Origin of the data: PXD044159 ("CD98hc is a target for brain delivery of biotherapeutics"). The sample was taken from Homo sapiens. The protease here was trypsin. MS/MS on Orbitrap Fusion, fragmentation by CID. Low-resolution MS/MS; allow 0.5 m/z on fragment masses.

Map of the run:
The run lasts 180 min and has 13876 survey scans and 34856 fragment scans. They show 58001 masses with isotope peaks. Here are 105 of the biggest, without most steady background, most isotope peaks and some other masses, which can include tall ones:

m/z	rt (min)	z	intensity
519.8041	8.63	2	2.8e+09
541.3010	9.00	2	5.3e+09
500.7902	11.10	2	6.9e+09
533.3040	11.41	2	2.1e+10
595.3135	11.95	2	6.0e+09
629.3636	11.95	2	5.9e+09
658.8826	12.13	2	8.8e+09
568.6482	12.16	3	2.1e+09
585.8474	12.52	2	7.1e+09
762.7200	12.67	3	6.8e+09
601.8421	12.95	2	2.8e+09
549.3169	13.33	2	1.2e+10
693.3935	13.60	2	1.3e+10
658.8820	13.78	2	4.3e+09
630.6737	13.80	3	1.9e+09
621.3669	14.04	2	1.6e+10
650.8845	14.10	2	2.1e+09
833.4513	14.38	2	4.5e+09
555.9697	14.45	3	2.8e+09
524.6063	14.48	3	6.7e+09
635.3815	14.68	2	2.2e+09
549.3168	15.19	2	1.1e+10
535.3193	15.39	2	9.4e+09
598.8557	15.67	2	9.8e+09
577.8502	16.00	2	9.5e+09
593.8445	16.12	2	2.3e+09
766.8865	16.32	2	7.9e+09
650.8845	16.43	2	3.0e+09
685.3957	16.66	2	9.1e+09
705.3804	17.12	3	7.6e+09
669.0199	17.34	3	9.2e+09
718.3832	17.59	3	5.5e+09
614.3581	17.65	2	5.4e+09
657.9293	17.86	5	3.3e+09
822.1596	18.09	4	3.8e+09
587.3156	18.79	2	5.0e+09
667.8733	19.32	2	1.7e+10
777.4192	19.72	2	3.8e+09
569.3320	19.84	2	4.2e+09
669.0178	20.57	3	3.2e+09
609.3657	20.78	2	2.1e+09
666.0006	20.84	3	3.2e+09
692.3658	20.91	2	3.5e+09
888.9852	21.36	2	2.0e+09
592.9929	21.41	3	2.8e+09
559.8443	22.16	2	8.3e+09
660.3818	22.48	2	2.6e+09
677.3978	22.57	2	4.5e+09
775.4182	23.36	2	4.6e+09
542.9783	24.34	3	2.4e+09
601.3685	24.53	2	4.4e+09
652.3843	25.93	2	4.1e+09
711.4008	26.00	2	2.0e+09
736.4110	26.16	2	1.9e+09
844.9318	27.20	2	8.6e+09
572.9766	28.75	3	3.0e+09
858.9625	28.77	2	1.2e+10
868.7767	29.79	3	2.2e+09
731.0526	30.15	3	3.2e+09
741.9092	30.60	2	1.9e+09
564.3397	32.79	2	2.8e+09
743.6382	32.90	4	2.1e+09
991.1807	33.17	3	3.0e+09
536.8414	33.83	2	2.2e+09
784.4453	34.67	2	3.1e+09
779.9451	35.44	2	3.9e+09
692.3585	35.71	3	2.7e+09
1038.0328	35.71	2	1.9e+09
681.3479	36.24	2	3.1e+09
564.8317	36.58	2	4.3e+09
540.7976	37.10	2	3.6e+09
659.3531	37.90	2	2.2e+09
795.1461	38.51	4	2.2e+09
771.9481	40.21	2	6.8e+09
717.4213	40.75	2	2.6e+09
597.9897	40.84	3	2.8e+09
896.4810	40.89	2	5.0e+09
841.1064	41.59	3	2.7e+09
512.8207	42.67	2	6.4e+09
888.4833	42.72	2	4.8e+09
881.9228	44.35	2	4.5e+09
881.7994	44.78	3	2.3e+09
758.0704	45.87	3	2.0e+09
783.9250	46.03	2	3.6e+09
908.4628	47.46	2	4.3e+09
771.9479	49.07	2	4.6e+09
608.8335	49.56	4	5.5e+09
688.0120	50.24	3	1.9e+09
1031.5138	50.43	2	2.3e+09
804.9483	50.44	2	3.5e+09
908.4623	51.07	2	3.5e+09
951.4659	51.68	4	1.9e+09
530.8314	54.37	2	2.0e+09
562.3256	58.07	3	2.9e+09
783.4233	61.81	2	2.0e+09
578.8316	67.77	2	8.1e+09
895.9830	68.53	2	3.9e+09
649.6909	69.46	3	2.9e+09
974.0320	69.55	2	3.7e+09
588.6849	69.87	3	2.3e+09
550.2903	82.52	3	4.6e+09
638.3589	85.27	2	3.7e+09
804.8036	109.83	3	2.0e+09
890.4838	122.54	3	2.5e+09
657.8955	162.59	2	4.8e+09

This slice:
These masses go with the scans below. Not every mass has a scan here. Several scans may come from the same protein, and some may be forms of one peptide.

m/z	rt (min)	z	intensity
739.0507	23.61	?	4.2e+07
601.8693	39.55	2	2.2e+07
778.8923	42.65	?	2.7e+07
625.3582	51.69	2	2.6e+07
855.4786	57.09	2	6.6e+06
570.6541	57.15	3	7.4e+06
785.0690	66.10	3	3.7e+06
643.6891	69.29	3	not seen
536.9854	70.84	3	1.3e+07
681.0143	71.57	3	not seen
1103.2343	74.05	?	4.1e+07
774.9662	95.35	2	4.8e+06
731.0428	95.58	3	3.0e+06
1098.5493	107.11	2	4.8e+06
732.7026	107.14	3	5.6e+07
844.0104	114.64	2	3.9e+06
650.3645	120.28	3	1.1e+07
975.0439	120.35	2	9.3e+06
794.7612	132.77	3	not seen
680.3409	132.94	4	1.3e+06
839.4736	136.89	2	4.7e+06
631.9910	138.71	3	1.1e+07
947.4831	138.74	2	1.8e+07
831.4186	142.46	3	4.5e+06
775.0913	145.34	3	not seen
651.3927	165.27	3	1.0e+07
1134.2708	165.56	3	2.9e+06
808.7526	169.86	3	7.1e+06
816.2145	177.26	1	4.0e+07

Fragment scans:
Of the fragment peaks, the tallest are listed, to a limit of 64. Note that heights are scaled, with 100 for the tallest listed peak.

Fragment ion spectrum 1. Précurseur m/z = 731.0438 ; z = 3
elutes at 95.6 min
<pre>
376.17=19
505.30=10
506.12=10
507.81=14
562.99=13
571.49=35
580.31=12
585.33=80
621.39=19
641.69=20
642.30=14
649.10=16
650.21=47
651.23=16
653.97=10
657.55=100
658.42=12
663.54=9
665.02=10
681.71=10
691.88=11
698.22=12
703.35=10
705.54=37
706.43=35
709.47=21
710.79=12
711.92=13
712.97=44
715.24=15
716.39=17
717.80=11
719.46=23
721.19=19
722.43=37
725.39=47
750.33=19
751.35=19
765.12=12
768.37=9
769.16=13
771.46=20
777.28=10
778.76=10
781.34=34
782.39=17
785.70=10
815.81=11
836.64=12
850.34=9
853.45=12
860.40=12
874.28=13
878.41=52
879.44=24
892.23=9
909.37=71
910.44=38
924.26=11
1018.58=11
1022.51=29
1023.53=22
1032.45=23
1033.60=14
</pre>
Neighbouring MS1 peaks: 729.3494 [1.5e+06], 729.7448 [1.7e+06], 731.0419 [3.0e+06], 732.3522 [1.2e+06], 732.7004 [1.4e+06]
Marked peaks:
650.21: y6
781.34: y7 +M
909.37: y8 +Q
1022.51: y9 +L
580.31: y10^2+ +H
657.55: y12^2+ +PG
850.34: y15^2+ +EEQ
621.39: b3 +[TMT6plex]-YVE
750.33: b4 +E
878.41: b5 +Q
1032.45: b7 +PG
585.33: b8^2+ +H
641.69: b9^2+ +L
771.46: b11^2+ +QM
860.40: b5-H2O
651.23: y6 isotope
782.39: y7 isotope
879.44: b5 isotope
910.44: y8 isotope
1023.53: y9 isotope
1033.60: b7 isotope
Leading candidate: [TMT6plex]-YVEEQPGHLQMGFASIR - very strong

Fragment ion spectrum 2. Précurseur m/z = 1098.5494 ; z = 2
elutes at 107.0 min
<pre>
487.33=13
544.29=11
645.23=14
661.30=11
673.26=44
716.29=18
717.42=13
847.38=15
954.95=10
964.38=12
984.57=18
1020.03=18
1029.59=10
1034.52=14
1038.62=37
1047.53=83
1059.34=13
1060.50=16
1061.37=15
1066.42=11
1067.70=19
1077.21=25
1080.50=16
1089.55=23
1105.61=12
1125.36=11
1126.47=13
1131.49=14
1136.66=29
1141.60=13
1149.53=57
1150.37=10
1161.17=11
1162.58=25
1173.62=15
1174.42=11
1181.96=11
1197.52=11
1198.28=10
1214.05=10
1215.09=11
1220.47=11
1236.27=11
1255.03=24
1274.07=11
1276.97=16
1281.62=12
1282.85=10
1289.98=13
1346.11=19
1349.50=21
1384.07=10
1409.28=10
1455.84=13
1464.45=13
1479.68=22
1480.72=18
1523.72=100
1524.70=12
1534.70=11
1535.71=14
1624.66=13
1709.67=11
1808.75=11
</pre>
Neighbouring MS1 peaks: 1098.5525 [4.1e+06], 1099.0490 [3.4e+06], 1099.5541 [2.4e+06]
Marked peaks:
847.38: y6
1047.53: y8 +AE
1162.58: y9 +D
1523.72: y12 +PTY
1709.67: y14 +GE
1808.75: y15 +V
487.33: b3 +[TMT6plex]-GTV
544.29: b4 +G
673.26: b5 +E
1034.52: b8 +PTY
1149.53: b9 +D
1220.47: b10 +A
1349.50: b11 +E
1624.66: b13 +FQ
1131.49: b9-H2O
1089.55: parent-H2O^2+
1150.37: b9 isotope
1524.70: y12 isotope
Leading candidate: [TMT6plex]-GTVGEPTYDAEFQHFLR - very strong

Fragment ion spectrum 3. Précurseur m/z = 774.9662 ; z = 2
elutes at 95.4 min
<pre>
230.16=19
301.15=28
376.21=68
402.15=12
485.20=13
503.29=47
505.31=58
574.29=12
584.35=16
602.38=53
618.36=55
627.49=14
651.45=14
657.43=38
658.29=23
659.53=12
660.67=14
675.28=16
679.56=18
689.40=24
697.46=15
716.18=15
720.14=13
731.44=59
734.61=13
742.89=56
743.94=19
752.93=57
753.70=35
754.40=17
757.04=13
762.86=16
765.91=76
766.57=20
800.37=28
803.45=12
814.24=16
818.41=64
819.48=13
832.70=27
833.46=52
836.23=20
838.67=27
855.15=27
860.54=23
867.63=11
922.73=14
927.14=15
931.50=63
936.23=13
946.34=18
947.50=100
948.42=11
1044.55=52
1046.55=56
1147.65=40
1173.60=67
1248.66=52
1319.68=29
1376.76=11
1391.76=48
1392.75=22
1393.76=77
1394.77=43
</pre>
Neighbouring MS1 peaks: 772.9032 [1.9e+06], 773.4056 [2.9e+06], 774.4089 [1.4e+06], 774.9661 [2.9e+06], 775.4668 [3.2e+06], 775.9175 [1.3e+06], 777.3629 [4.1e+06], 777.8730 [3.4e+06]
Marked peaks:
376.21: y1 +K[TMT6plex]
505.31: y2 +E
618.36: y3 +I
731.44: y4 +I
860.54: y5 +E
947.50: y6 +S
1046.55: y7 +V
1147.65: y8 +T
1248.66: y9 +T
301.15: b1 +[TMT6plex]-A
402.15: b2 +T
503.29: b3 +T
602.38: b4 +V
689.40: b5 +S
818.41: b6 +E
931.50: b7 +I
1044.55: b8 +I
1173.60: b9 +E
485.20: b3-H2O
584.35: b4-H2O
800.37: b6-H2O
574.29: a4 or y8^2+
765.91: parent-H2O^2+
819.48: b6 isotope
948.42: y6 isotope
Leading candidate: [TMT6plex]-ATTVSEIIEK[TMT6plex] - very strong

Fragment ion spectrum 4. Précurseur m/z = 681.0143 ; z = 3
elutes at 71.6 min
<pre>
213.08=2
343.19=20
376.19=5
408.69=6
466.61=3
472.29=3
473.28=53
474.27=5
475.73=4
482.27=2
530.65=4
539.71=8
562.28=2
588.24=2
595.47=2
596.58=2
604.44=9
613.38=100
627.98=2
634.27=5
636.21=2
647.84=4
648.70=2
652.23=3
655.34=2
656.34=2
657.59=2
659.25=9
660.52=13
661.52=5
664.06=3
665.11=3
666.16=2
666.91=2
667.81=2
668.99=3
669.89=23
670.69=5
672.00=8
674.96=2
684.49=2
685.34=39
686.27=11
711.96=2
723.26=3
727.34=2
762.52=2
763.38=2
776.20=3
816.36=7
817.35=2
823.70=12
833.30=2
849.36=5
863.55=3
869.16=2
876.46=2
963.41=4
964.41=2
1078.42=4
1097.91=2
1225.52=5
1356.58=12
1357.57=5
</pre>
Marked peaks:
376.19: y1 +K[TMT6plex]
473.28: y2 +P
685.34: y4 +PD
343.19: y4^2+
816.36: y5 +M
408.69: y5^2+
963.41: y6 +F
482.27: y6^2+
660.52: y10^2+
634.27: b4
849.36: b7 +SGA
475.73: b8^2+ +T
1078.42: b9 +Q
539.71: b9^2+
1225.52: b10 +F
613.38: b10^2+
1356.58: b11 +M
727.34: b12^2+ +P
833.30: b14^2+ +DP
604.44: b10-H2O^2+
669.89: b11-H2O^2+
474.27: y2 isotope
686.27: y4 isotope
817.35: y5 isotope
964.41: y6 isotope
1357.57: b11 isotope
Leading candidate: [TMT6plex]-SESTSGATQFMPDPK[TMT6plex] - very strong

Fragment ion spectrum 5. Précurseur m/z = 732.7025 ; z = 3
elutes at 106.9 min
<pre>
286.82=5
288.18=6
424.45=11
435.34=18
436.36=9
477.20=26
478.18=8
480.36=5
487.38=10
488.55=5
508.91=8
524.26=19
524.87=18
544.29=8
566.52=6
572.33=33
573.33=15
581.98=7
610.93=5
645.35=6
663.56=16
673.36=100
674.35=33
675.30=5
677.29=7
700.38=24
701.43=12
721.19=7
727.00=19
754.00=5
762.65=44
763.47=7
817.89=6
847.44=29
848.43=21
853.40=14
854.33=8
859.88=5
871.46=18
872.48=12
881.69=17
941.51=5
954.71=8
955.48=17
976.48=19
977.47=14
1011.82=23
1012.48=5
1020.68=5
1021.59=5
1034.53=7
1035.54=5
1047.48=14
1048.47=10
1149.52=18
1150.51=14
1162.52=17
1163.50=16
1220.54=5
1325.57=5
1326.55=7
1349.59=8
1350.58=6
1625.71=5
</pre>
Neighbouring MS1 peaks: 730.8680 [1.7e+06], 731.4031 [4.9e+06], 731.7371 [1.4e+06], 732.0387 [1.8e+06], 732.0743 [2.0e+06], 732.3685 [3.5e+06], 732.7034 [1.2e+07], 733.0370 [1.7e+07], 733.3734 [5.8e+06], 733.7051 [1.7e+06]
Same neutral mass as scan 2, in a different charge state and at about the same time. The peaks in common include that scan's b5, b8, b9, b10, b11, y6, y8 and y9.
Marked peaks:
288.18: y2 +LR
435.34: y3 +F
572.33: y4 +H
286.82: y4^2+
700.38: y5 +Q
847.44: y6 +F
424.45: y6^2+
976.48: y7 +E
1047.48: y8 +A
524.26: y8^2+
1162.52: y9 +D
581.98: y9^2+
1325.57: y10 +Y
663.56: y10^2+
762.65: y12^2+ +PT
487.38: b3 +[TMT6plex]-GTV
544.29: b4 +G
673.36: b5 +E
871.46: b7 +PT
1034.53: b8 +Y
1149.52: b9 +D
1220.54: b10 +A
610.93: b10^2+
1349.59: b11 +E
881.69: b14^2+ +FQH
1011.82: b16^2+ +FL
817.89: y13-H2O^2+
853.40: b7-H2O
645.35: a5
727.00: parent-H2O^3+
573.33: y4 isotope
674.35: b5 isotope
701.43: y5 isotope
854.33: b7-H2O isotope
872.48: b7 isotope
977.47: y7 isotope
1035.54: b8 isotope
1048.47: y8 isotope
1150.51: b9 isotope
1350.58: b11 isotope
Leading candidate: [TMT6plex]-GTVGEPTYDAEFQHFLR - very strong

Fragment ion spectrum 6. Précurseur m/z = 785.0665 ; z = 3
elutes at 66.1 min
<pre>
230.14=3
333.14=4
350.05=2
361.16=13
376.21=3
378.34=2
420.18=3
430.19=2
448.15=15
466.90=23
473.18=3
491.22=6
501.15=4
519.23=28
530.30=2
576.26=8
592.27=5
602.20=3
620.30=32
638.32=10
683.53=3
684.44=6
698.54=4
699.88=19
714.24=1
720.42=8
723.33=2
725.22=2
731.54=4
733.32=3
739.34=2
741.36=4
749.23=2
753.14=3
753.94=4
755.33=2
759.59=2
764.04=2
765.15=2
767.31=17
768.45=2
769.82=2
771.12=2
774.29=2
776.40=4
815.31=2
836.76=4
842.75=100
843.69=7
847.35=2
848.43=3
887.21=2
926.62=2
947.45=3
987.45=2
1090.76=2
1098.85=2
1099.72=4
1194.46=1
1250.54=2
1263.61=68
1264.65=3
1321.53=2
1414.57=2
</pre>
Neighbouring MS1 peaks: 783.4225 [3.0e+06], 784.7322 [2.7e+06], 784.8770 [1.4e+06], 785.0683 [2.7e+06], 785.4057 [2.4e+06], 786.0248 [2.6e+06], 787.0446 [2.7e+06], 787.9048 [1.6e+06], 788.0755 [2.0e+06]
Marked peaks: nothing assigned
Leading candidate: no peptide assigned

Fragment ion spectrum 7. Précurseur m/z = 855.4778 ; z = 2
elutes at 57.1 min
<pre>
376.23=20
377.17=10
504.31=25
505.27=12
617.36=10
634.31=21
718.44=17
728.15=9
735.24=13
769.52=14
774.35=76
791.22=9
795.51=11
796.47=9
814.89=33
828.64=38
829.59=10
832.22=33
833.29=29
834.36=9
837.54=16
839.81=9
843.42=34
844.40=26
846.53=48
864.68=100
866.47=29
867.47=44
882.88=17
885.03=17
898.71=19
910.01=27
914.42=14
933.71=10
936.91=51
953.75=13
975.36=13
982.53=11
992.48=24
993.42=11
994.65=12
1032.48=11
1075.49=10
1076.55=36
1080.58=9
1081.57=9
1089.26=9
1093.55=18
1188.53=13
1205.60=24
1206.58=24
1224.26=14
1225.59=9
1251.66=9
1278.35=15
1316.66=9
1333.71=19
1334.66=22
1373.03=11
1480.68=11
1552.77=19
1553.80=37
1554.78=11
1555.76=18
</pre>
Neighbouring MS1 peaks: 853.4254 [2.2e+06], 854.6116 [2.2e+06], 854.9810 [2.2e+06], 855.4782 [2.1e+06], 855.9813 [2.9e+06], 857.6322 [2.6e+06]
Marked peaks:
376.23: y1 +K[TMT6plex]
504.31: y2 +Q
617.36: y3 +I
718.44: y4 +T
1076.55: y7 +TEQ
1205.60: y8 +E
1333.71: y9 +Q
377.17: b1 +[TMT6plex]-F
505.27: b2 +Q
634.31: b3 +E
735.24: b4 +T
992.48: b6 +EQ
1093.55: b7 +T
1206.58: b8 +I
1334.66: b9 +Q
1075.49: b7-H2O
975.36: b6-NH3 or y6
1188.53: b8-H2O or y8-NH3
1316.66: b9-H2O or y9-NH3
993.42: b6 isotope
Leading candidate: [TMT6plex]-FQETEQTIQK[TMT6plex] - very strong

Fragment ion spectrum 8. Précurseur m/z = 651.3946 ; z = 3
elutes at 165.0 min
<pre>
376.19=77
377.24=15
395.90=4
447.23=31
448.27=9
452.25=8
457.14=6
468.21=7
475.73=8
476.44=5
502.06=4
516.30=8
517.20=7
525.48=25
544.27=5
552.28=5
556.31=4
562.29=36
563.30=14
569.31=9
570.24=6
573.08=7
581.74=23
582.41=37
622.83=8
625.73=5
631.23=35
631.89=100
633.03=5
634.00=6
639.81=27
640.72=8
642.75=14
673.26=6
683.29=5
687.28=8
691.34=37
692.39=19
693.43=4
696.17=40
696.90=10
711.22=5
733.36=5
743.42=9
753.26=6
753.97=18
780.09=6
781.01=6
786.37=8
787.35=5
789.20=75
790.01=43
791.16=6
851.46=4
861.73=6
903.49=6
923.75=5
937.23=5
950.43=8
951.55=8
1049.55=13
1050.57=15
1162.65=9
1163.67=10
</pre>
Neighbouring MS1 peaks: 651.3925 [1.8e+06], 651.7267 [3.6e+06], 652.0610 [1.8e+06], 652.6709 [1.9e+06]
Marked peaks:
376.19: y1 +K[TMT6plex]
447.23: y2 +A
562.29: y3 +D
691.34: y4 +E
903.49: y6 +IV
452.25: y6^2+
743.42: y12^2+
468.21: b4
569.31: b5 +T
851.46: b8 +PNA
950.43: b9 +V
475.73: b9^2+
1049.55: b10 +V
525.48: b10^2+
1162.65: b11 +I
581.74: b11^2+
631.89: b12^2+ +V
696.17: b13^2+ +E
789.20: b15^2+ +DA
544.27: y3-H2O
673.26: y4-H2O
552.28: b5-NH3
516.30: b10-H2O^2+
377.24: y1 isotope
448.27: y2 isotope
563.30: y3 isotope
Leading candidate: QLLLTPNAVVIVEDAK[TMT6plex] - very strong

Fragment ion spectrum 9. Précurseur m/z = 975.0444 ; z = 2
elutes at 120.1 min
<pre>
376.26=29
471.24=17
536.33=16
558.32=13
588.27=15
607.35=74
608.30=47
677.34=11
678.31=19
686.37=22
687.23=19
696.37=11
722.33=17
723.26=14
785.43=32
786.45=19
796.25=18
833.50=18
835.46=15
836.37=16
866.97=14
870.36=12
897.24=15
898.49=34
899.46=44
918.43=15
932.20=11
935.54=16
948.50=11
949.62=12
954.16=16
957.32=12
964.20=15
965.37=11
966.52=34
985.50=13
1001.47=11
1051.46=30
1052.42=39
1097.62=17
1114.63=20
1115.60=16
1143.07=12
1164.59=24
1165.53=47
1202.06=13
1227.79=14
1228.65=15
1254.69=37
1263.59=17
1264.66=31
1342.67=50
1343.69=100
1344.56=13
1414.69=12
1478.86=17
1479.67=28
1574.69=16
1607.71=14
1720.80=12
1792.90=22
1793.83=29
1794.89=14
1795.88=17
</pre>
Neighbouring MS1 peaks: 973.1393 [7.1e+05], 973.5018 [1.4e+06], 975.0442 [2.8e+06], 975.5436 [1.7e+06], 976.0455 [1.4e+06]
Marked peaks:
376.26: y1 +K[TMT6plex]
536.33: y2 +C[Carbamidomethyl]
607.35: y3 +A
722.33: y4 +D
835.46: y5 +L
1051.46: y7 +SE
1164.59: y8 +I
1263.59: y9 +V
696.37: y10^2+ +Q
1478.86: y11 +S
471.24: b2 +[TMT6plex]-LQ
558.32: b3 +S
686.37: b4 +Q
785.43: b5 +V
898.49: b6 +I
985.50: b7 +S
1114.63: b8 +E
1227.79: b9 +L
1342.67: b10 +D
1097.62: b8-NH3
786.45: b5 isotope
1115.60: b8 isotope
Leading candidate: [TMT6plex]-LQSQVISELDAC[Carbamidomethyl]K[TMT6plex] - very strong

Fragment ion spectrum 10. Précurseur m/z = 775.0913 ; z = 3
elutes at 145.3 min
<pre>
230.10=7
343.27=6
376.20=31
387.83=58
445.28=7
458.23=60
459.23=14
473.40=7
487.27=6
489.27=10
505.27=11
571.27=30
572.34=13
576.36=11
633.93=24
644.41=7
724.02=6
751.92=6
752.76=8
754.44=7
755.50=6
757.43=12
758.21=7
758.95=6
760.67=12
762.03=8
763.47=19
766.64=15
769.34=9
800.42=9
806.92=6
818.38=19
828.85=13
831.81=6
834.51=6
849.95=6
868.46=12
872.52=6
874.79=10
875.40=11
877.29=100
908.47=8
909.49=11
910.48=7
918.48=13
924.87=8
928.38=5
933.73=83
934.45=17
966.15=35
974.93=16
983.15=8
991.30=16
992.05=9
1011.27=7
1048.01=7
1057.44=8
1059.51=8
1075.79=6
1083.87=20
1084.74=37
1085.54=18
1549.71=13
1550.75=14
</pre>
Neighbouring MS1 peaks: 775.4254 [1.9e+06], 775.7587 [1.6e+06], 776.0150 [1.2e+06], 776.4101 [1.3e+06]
Marked peaks:
376.20: y1 +K[TMT6plex]
505.27: y2 +E
387.83: y4^2+ +LR
445.28: y5^2+ +D
633.93: y8^2+ +TFE
828.85: y11^2+ +PYE
877.29: y12^2+ +P
933.73: y13^2+ +L
991.30: y14^2+ +D
343.27: b1 +[TMT6plex]-L
458.23: b2 +D
571.27: b3 +L
928.38: b6 +PPY
1057.44: b7 +E
1549.71: b11
831.81: b12^2+ +L
974.93: b14^2+ +RE
487.27: y2-H2O
757.43: y4-NH3
872.52: y5-NH3
769.34: parent-H2O^3+
459.23: b2 isotope
572.34: b3 isotope
1550.75: b11 isotope
Leading candidate: [TMT6plex]-LDLPPYETFEDLREK[TMT6plex] - very strong

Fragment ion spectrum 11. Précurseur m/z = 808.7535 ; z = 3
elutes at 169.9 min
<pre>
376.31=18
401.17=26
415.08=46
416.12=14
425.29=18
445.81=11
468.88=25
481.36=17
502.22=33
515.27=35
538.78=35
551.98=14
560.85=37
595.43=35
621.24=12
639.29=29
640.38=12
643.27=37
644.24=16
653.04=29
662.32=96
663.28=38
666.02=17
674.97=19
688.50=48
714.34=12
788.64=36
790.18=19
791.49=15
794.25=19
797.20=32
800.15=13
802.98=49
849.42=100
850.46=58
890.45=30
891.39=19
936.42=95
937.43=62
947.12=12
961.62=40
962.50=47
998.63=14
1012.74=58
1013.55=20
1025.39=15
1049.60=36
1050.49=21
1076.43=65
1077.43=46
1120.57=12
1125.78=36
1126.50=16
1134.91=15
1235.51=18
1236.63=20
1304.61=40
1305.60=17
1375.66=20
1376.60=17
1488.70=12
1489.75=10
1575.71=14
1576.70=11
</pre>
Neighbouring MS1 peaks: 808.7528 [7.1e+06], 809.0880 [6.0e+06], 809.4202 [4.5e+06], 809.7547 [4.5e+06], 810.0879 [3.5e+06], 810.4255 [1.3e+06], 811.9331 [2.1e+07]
Marked peaks:
401.17: y3 +PQ[Deamidated]R
502.22: y4 +T
639.29: y5 +H
849.42: y7 +PI
425.29: y7^2+
936.42: y8 +S
468.88: y8^2+
1049.60: y9 +L
1120.57: y10 +A
560.85: y10^2+
1235.51: y11 +D
674.97: y12^2+ +L
515.27: b3 +[TMT6plex]-GVE
662.32: b4 +F
890.45: b6 +PM
445.81: b6^2+
481.36: b7^2+ +A
1076.43: b8 +D
1304.61: b10 +LD
653.04: b10^2+
1375.66: b11 +A
688.50: b11^2+
1488.70: b12 +L
1575.71: b13 +S
788.64: b13^2+
962.50: b16^2+ +PIH
1012.74: b17^2+ +T
1125.78: b19^2+ +PQ[Deamidated]
621.24: y5-H2O
551.98: y10-H2O^2+
666.02: y12-H2O^2+
802.98: parent-H2O^3+
640.38: y5 isotope
663.28: b4 isotope
850.46: y7 isotope
891.39: b6 isotope
937.43: y8 isotope
1050.49: y9 isotope
1077.43: b8 isotope
1305.60: b10 isotope
1376.60: b11 isotope
1489.75: b12 isotope
1576.70: b13 isotope
Leading candidate: [TMT6plex]-GVEFPMADLDALSPIHTPQ[Deamidated]R - strong

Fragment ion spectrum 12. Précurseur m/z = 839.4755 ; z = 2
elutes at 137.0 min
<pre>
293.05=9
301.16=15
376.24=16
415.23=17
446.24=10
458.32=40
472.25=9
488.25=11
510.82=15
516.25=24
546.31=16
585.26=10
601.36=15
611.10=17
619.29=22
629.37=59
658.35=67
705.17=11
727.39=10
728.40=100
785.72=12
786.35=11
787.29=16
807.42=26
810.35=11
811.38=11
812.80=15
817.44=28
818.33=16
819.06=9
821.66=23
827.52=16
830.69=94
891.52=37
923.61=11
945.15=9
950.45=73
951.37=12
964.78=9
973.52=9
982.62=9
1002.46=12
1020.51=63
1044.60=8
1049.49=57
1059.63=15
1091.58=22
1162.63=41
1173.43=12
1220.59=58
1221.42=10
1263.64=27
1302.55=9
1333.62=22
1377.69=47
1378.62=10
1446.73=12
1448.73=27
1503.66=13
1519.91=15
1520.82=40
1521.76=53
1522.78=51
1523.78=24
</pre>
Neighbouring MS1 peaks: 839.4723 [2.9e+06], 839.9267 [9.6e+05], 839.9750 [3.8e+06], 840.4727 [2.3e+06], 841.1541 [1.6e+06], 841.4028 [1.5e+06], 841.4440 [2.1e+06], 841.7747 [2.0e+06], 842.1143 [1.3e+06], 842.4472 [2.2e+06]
Marked peaks:
458.32: y4
658.35: y6 +AE
787.29: y7 +E
950.45: y8 +Y
1049.49: y9 +V
1162.63: y10 +L
1263.64: y11 +T
1377.69: y12 +N
301.16: b1 +[TMT6plex]-A
415.23: b2 +N
516.25: b3 +T
629.37: b4 +L
728.40: b5 +V
891.52: b6 +Y
1020.51: b7 +E
1091.58: b8 +A
1220.59: b9 +E
1333.62: b10 +L
1446.73: b11 +L
1503.66: b12 +G
1002.46: b7-H2O
488.25: a3
601.36: a4
830.69: parent-H2O^2+
951.37: y8 isotope
1221.42: b9 isotope
1378.62: y12 isotope
Leading candidate: [TMT6plex]-ANTLVYEAELLGR - very strong

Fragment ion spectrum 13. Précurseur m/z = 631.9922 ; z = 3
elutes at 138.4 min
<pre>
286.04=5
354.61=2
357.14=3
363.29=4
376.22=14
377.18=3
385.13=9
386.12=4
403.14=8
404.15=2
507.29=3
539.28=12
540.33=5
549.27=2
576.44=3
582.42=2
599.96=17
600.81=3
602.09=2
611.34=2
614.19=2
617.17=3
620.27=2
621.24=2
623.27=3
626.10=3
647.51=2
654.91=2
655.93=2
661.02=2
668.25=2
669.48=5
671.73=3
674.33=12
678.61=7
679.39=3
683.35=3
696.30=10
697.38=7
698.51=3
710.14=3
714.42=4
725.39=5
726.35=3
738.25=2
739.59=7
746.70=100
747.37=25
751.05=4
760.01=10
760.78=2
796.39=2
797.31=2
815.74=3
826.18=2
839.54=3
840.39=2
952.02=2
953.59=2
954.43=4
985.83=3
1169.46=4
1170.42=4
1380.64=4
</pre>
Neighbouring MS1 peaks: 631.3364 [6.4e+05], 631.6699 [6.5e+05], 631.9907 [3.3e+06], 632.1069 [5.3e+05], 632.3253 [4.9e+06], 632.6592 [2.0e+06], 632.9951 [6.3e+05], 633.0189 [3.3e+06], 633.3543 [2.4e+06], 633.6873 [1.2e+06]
Marked peaks:
376.22: y1 +K[TMT6plex]
539.28: y2 +Y
725.39: y3 +W
363.29: y3^2+
796.39: y4 +A
549.27: y6^2+ +DW
599.96: y7^2+ +T
746.70: y10^2+ +PPV
839.54: y12^2+ +SV
403.14: b4
696.30: b7 +PPV
797.31: b8 +T
1169.46: b11 +DWA
760.01: b13^2+ +WY
286.04: b3-H2O
385.13: b4-H2O
377.18: y1 isotope
404.15: b4 isotope
540.33: y2 isotope
Leading candidate: SESVPPVTDWAWYK[TMT6plex] - very strong

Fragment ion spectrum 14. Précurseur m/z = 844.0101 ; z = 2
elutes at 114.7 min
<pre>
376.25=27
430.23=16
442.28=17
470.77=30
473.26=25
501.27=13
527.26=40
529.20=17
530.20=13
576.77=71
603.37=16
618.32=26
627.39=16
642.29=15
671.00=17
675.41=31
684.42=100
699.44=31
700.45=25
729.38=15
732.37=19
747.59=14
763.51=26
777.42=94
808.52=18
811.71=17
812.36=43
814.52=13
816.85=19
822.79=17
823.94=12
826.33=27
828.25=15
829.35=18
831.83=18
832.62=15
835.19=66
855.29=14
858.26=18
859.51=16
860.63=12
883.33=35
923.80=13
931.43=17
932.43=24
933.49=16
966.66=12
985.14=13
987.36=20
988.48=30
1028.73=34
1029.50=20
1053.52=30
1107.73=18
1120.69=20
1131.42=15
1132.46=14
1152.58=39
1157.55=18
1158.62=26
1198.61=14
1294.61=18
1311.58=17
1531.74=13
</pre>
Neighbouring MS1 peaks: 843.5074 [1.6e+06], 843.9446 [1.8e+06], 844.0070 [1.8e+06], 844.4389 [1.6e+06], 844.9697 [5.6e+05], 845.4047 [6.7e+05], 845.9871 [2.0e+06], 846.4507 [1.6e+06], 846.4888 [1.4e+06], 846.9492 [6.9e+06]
Marked peaks: nothing assigned
Leading candidate: none found

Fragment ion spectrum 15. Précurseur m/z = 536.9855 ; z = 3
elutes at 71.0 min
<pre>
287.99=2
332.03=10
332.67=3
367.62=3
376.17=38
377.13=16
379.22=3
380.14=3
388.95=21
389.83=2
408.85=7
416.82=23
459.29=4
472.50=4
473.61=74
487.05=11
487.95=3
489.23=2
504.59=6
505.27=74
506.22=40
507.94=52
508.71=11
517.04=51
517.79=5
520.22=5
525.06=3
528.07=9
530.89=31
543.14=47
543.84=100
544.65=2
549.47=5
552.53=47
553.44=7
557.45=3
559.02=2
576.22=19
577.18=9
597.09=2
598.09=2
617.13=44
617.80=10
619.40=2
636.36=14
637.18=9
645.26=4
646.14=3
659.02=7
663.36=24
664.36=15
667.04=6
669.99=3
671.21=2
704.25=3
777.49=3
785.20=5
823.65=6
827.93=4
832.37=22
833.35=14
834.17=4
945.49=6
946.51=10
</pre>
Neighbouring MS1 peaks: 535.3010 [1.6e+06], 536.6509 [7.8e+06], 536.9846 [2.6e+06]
Marked peaks:
376.17: y1 +K[TMT6plex]
505.27: y2 +E
576.22: y3 +A
663.36: y4 +S
332.03: y4^2+
946.51: b4
473.61: b4^2+
517.04: b5^2+ +S
552.53: b6^2+ +A
617.80: b7^2+ +E
543.84: b6-H2O^2+
530.89: parent-H2O^3+
577.18: y3 isotope
Leading candidate: [TMT6plex]-EK[TMT6plex]ETSAEK[TMT6plex] - strong

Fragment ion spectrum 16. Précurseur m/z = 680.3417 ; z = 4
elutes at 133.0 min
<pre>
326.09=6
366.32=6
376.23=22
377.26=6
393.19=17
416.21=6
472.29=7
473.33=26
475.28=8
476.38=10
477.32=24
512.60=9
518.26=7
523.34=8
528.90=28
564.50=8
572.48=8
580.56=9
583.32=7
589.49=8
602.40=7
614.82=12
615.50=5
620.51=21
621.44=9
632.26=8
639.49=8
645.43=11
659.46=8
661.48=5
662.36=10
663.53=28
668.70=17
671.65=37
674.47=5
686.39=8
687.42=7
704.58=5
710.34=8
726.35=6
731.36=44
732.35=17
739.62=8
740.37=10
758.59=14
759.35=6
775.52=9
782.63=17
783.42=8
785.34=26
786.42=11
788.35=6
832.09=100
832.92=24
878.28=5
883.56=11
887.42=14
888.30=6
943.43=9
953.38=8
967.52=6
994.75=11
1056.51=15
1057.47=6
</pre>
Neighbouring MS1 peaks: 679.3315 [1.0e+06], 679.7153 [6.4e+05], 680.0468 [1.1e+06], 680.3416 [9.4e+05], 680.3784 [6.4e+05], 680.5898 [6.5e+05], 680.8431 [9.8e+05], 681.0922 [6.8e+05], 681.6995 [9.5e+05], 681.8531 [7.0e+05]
Marked peaks:
416.21: y4
785.34: y8
393.19: y8^2+
953.38: y10 +PA
477.32: y10^2+
832.09: y17^2+
994.75: y20^2+ +PDL
632.26: b4
731.36: b5 +V
943.43: b7 +PD
1056.51: b8 +L
883.56: b15^2+
967.52: b17^2+ +PA
473.33: a3
732.35: b5 isotope
786.42: y8 isotope
1057.47: b8 isotope
Leading candidate: [TMT6plex]-AAEMVPDLPSPPMEAPAPASNPSGR - strong

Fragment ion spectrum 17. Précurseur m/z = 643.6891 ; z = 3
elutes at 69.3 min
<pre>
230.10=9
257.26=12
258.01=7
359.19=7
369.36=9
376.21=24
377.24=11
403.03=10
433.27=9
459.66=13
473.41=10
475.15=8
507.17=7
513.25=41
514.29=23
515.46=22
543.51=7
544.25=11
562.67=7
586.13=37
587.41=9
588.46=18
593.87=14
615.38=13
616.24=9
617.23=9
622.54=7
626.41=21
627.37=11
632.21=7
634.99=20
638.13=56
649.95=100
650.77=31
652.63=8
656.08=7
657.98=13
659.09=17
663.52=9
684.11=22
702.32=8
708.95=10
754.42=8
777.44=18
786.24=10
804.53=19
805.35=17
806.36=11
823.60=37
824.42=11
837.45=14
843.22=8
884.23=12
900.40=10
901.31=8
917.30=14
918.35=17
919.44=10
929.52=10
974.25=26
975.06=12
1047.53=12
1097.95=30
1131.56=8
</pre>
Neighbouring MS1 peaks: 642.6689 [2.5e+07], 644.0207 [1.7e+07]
Marked peaks:
376.21: y1 +K[TMT6plex]
513.25: y2 +H
257.26: y2^2+
626.41: y3 +L
754.42: y4 +Q
562.67: y7^2+ +IQE
918.35: b6
459.66: b6^2+
588.46: b8^2+ +QE
708.95: b10^2+ +QL
777.44: b11^2+ +H
359.19: y1-NH3
900.40: b6-H2O
919.44: b6 isotope
Leading candidate: [TMT6plex]-VMSQ[Deamidated]EIQEQLHK[TMT6plex] - strong

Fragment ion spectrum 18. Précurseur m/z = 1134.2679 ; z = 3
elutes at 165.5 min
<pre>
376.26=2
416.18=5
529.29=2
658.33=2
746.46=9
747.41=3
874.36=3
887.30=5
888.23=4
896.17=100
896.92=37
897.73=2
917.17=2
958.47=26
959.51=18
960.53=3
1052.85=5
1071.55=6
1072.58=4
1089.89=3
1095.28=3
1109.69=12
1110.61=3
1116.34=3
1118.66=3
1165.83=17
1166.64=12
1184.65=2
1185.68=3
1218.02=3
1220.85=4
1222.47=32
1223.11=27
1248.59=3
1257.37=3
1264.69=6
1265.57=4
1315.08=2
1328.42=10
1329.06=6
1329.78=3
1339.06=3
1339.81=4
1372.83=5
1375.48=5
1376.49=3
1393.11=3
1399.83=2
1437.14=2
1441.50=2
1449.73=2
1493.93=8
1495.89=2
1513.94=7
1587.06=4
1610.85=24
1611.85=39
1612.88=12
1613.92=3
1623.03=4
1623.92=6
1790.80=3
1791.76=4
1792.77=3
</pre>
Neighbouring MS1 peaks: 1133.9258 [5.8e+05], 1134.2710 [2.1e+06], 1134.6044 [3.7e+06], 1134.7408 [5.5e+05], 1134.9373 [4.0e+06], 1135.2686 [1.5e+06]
Marked peaks:
376.26: y1 +K[TMT6plex]
746.46: y4 +QIE
958.47: y6 +PD
1071.55: y7 +L
1184.65: y8 +L
1513.94: y11 +SEL
1610.85: y12 +P
1220.85: y19^2+
416.18: b2 +[TMT6plex]-AD
529.29: b3 +L
658.33: b4 +E
874.36: b6 +SE
1790.80: b14
896.17: b14^2+
1165.83: b19^2+
1222.47: b20^2+ +L
1495.89: y11-H2O
1328.42: b22^2+ or y21^2+
747.41: y4 isotope
959.51: y6 isotope
1072.58: y7 isotope
1791.76: b14 isotope
Leading candidate: [TMT6plex]-ADLESESFRPNLSDPSELLLPDQIEK[TMT6plex] - very strong

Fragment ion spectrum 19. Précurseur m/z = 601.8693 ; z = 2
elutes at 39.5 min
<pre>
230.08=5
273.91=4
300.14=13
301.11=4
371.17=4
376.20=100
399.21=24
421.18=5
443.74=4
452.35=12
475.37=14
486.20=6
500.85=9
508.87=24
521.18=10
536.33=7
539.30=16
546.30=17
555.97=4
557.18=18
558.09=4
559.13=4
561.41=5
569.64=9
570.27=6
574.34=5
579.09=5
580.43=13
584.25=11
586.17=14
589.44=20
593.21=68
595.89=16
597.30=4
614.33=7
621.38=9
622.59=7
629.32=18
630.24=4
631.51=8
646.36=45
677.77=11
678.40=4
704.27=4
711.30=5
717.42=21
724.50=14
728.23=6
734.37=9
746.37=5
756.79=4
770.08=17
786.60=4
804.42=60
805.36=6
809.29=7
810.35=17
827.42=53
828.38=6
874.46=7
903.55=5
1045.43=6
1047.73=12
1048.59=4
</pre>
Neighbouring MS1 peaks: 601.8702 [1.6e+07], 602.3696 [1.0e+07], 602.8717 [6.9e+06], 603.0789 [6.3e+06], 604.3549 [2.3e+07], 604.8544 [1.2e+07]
Marked peaks:
376.20: y1 +K[TMT6plex]
475.37: y2 +V
589.44: y3 +N
646.36: y4 +G
717.42: y5 +A
804.42: y6 +S
903.55: y7 +V
452.35: y7^2+
508.87: y8^2+ +L
300.14: b3 +SVL
399.21: b4 +V
486.20: b5 +S
557.18: b6 +A
614.33: b7 +G
728.23: b8 +N
827.42: b9 +V
629.32: y4-NH3
539.30: b6-H2O
711.30: b8-NH3
810.35: b9-NH3
371.17: a4
593.21: parent-H2O^2+
558.09: b6 isotope
630.24: y4-NH3 isotope
805.36: y6 isotope
828.38: b9 isotope
Leading candidate: SVLVSAGNVK[TMT6plex] - very strong

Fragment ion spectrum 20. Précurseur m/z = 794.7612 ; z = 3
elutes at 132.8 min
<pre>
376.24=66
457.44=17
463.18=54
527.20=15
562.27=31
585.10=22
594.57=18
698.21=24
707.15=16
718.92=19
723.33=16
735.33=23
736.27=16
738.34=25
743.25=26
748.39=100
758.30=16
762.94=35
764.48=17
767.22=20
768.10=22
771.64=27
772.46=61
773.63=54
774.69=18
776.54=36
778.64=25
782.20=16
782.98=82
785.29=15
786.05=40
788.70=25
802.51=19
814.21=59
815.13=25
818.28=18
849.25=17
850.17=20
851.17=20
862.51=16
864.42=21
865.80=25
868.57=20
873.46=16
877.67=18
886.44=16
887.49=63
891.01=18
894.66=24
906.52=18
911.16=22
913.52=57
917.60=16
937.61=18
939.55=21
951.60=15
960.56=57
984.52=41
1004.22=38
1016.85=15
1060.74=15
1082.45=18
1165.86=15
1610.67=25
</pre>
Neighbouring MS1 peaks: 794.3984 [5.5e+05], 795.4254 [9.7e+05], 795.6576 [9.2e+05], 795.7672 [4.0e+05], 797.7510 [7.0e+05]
Marked peaks:
376.24: y1 +K[TMT6plex]
463.18: y2 +S
562.27: y3 +V
772.46: y5 +PI
887.49: y6 +D
735.33: y11^2+
785.29: y12^2+ +V
743.25: b5
913.52: b7 +AV
984.52: b8 +A
748.39: b12^2+
1610.67: b13 +D
911.16: b15^2+ +PI
960.56: b16^2+ +V
1004.22: b17^2+ +S
917.60: y15-H2O^2+
527.20: b9-H2O^2+
951.60: b16-H2O^2+
788.70: parent-H2O^3+
Leading candidate: [TMT6plex]-GDEVIAVASM[Oxidation]NYDPIVSK[TMT6plex] - very strong

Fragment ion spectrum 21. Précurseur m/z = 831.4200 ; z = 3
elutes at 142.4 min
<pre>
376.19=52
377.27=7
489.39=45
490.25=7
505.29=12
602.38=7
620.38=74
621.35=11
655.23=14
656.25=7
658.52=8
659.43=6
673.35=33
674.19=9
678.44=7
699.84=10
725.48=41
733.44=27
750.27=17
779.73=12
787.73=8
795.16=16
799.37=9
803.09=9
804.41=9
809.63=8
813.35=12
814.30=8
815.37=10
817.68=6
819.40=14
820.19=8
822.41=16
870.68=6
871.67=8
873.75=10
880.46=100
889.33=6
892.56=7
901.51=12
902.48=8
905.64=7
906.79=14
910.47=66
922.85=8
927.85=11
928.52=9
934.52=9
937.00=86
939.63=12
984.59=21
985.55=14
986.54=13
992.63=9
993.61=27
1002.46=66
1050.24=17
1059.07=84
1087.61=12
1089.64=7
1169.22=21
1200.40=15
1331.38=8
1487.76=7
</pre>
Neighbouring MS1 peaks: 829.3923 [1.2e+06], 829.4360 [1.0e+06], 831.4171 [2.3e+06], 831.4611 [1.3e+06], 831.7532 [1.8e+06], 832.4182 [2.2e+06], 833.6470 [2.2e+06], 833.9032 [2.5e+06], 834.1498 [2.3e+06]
Marked peaks:
376.19: y1 +K[TMT6plex]
489.39: y2 +L
620.38: y3 +M
733.44: y4 +I
804.41: y5 +A
910.47: y14^2+
1089.64: y18^2+
673.35: b6
787.73: b14^2+
880.46: b16^2+ +NA
937.00: b17^2+ +I
1002.46: b18^2+ +M
1059.07: b19^2+ +L
602.38: y3-H2O
993.61: b18-H2O^2+
655.23: b6-H2O or y9^2+
901.51: y6-NH3 or y14-H2O^2+
377.27: y1 isotope
490.25: y2 isotope
621.35: y3 isotope
674.19: b6 isotope
Leading candidate: WQASSLPADDLC[Carbamidomethyl]TENAIMLK[TMT6plex] - strong

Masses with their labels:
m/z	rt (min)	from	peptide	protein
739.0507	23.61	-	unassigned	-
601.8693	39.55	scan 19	SVLVSAGNVK[TMT6plex]	DYNC1H1
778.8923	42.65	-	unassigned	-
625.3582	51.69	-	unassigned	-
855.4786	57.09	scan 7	[TMT6plex]-FQETEQTIQK[TMT6plex]	EMILIN2
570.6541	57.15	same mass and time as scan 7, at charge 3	[TMT6plex]-FQETEQTIQK[TMT6plex]	EMILIN2
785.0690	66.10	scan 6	unassigned	-
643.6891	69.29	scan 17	[TMT6plex]-VMSQ[Deamidated]EIQEQLHK[TMT6plex]	DYNC1H1
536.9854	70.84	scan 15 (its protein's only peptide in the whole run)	[TMT6plex]-EK[TMT6plex]ETSAEK[TMT6plex]	ZMYND8 (rests on one peptide)
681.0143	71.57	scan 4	[TMT6plex]-SESTSGATQFMPDPK[TMT6plex]	APOOL
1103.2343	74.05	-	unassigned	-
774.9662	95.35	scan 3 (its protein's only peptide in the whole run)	[TMT6plex]-ATTVSEIIEK[TMT6plex]	ACSBG1 (rests on one peptide)
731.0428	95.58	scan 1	[TMT6plex]-YVEEQPGHLQMGFASIR	APOOL
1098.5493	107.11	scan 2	[TMT6plex]-GTVGEPTYDAEFQHFLR	DYNC1H1
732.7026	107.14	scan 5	[TMT6plex]-GTVGEPTYDAEFQHFLR	DYNC1H1
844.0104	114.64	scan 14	unassigned	-
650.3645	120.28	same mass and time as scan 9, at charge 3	[TMT6plex]-LQSQVISELDAC[Carbamidomethyl]K[TMT6plex]	EMILIN2
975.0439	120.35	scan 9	[TMT6plex]-LQSQVISELDAC[Carbamidomethyl]K[TMT6plex]	EMILIN2
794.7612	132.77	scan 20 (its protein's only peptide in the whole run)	[TMT6plex]-GDEVIAVASM[Oxidation]NYDPIVSK[TMT6plex]	AIFM3 (rests on one peptide)
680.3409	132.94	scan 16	[TMT6plex]-AAEMVPDLPSPPMEAPAPASNPSGR	TOM1L2
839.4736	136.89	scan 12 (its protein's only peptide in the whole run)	[TMT6plex]-ANTLVYEAELLGR	DENND4B (rests on one peptide)
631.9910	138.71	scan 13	SESVPPVTDWAWYK[TMT6plex]	BSG
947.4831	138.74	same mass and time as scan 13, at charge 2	SESVPPVTDWAWYK[TMT6plex]	BSG
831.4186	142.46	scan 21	WQASSLPADDLC[Carbamidomethyl]TENAIMLK[TMT6plex]	DYNC1H1
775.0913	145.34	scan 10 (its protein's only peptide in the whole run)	[TMT6plex]-LDLPPYETFEDLREK[TMT6plex]	NEDD4L (rests on one peptide)
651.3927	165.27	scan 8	QLLLTPNAVVIVEDAK[TMT6plex]	MYO1C
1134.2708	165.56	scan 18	[TMT6plex]-ADLESESFRPNLSDPSELLLPDQIEK[TMT6plex]	OXR1
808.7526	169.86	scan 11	[TMT6plex]-GVEFPMADLDALSPIHTPQ[Deamidated]R	TOM1L2
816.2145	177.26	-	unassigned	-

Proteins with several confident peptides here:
- Scans 1 and 4: 2 peptides of MICOS complex subunit MIC27 (APOOL, Q6UXV4). These scans cover residues 53-69 and 235-249 of its 268 residues.
- Scans 2, 5, 17, 19 and 21: 4 peptides of Cytoplasmic dynein 1 heavy chain 1 (DYNC1H1, Q14204). These scans cover residues 2095-2104, 3255-3266, 3562-3581 and 3894-3910 of its 4646 residues.
- Scans 7 and 9: 2 peptides of EMILIN-2 (EMILIN2, Q9BXX0). These scans cover residues 594-603 and 677-689 of its 1053 residues.
- Scans 11 and 16: 2 peptides of TOM1-like protein 2 (TOM1L2, Q6ZVM7). These scans cover residues 148-167 and 470-494 of its 507 residues.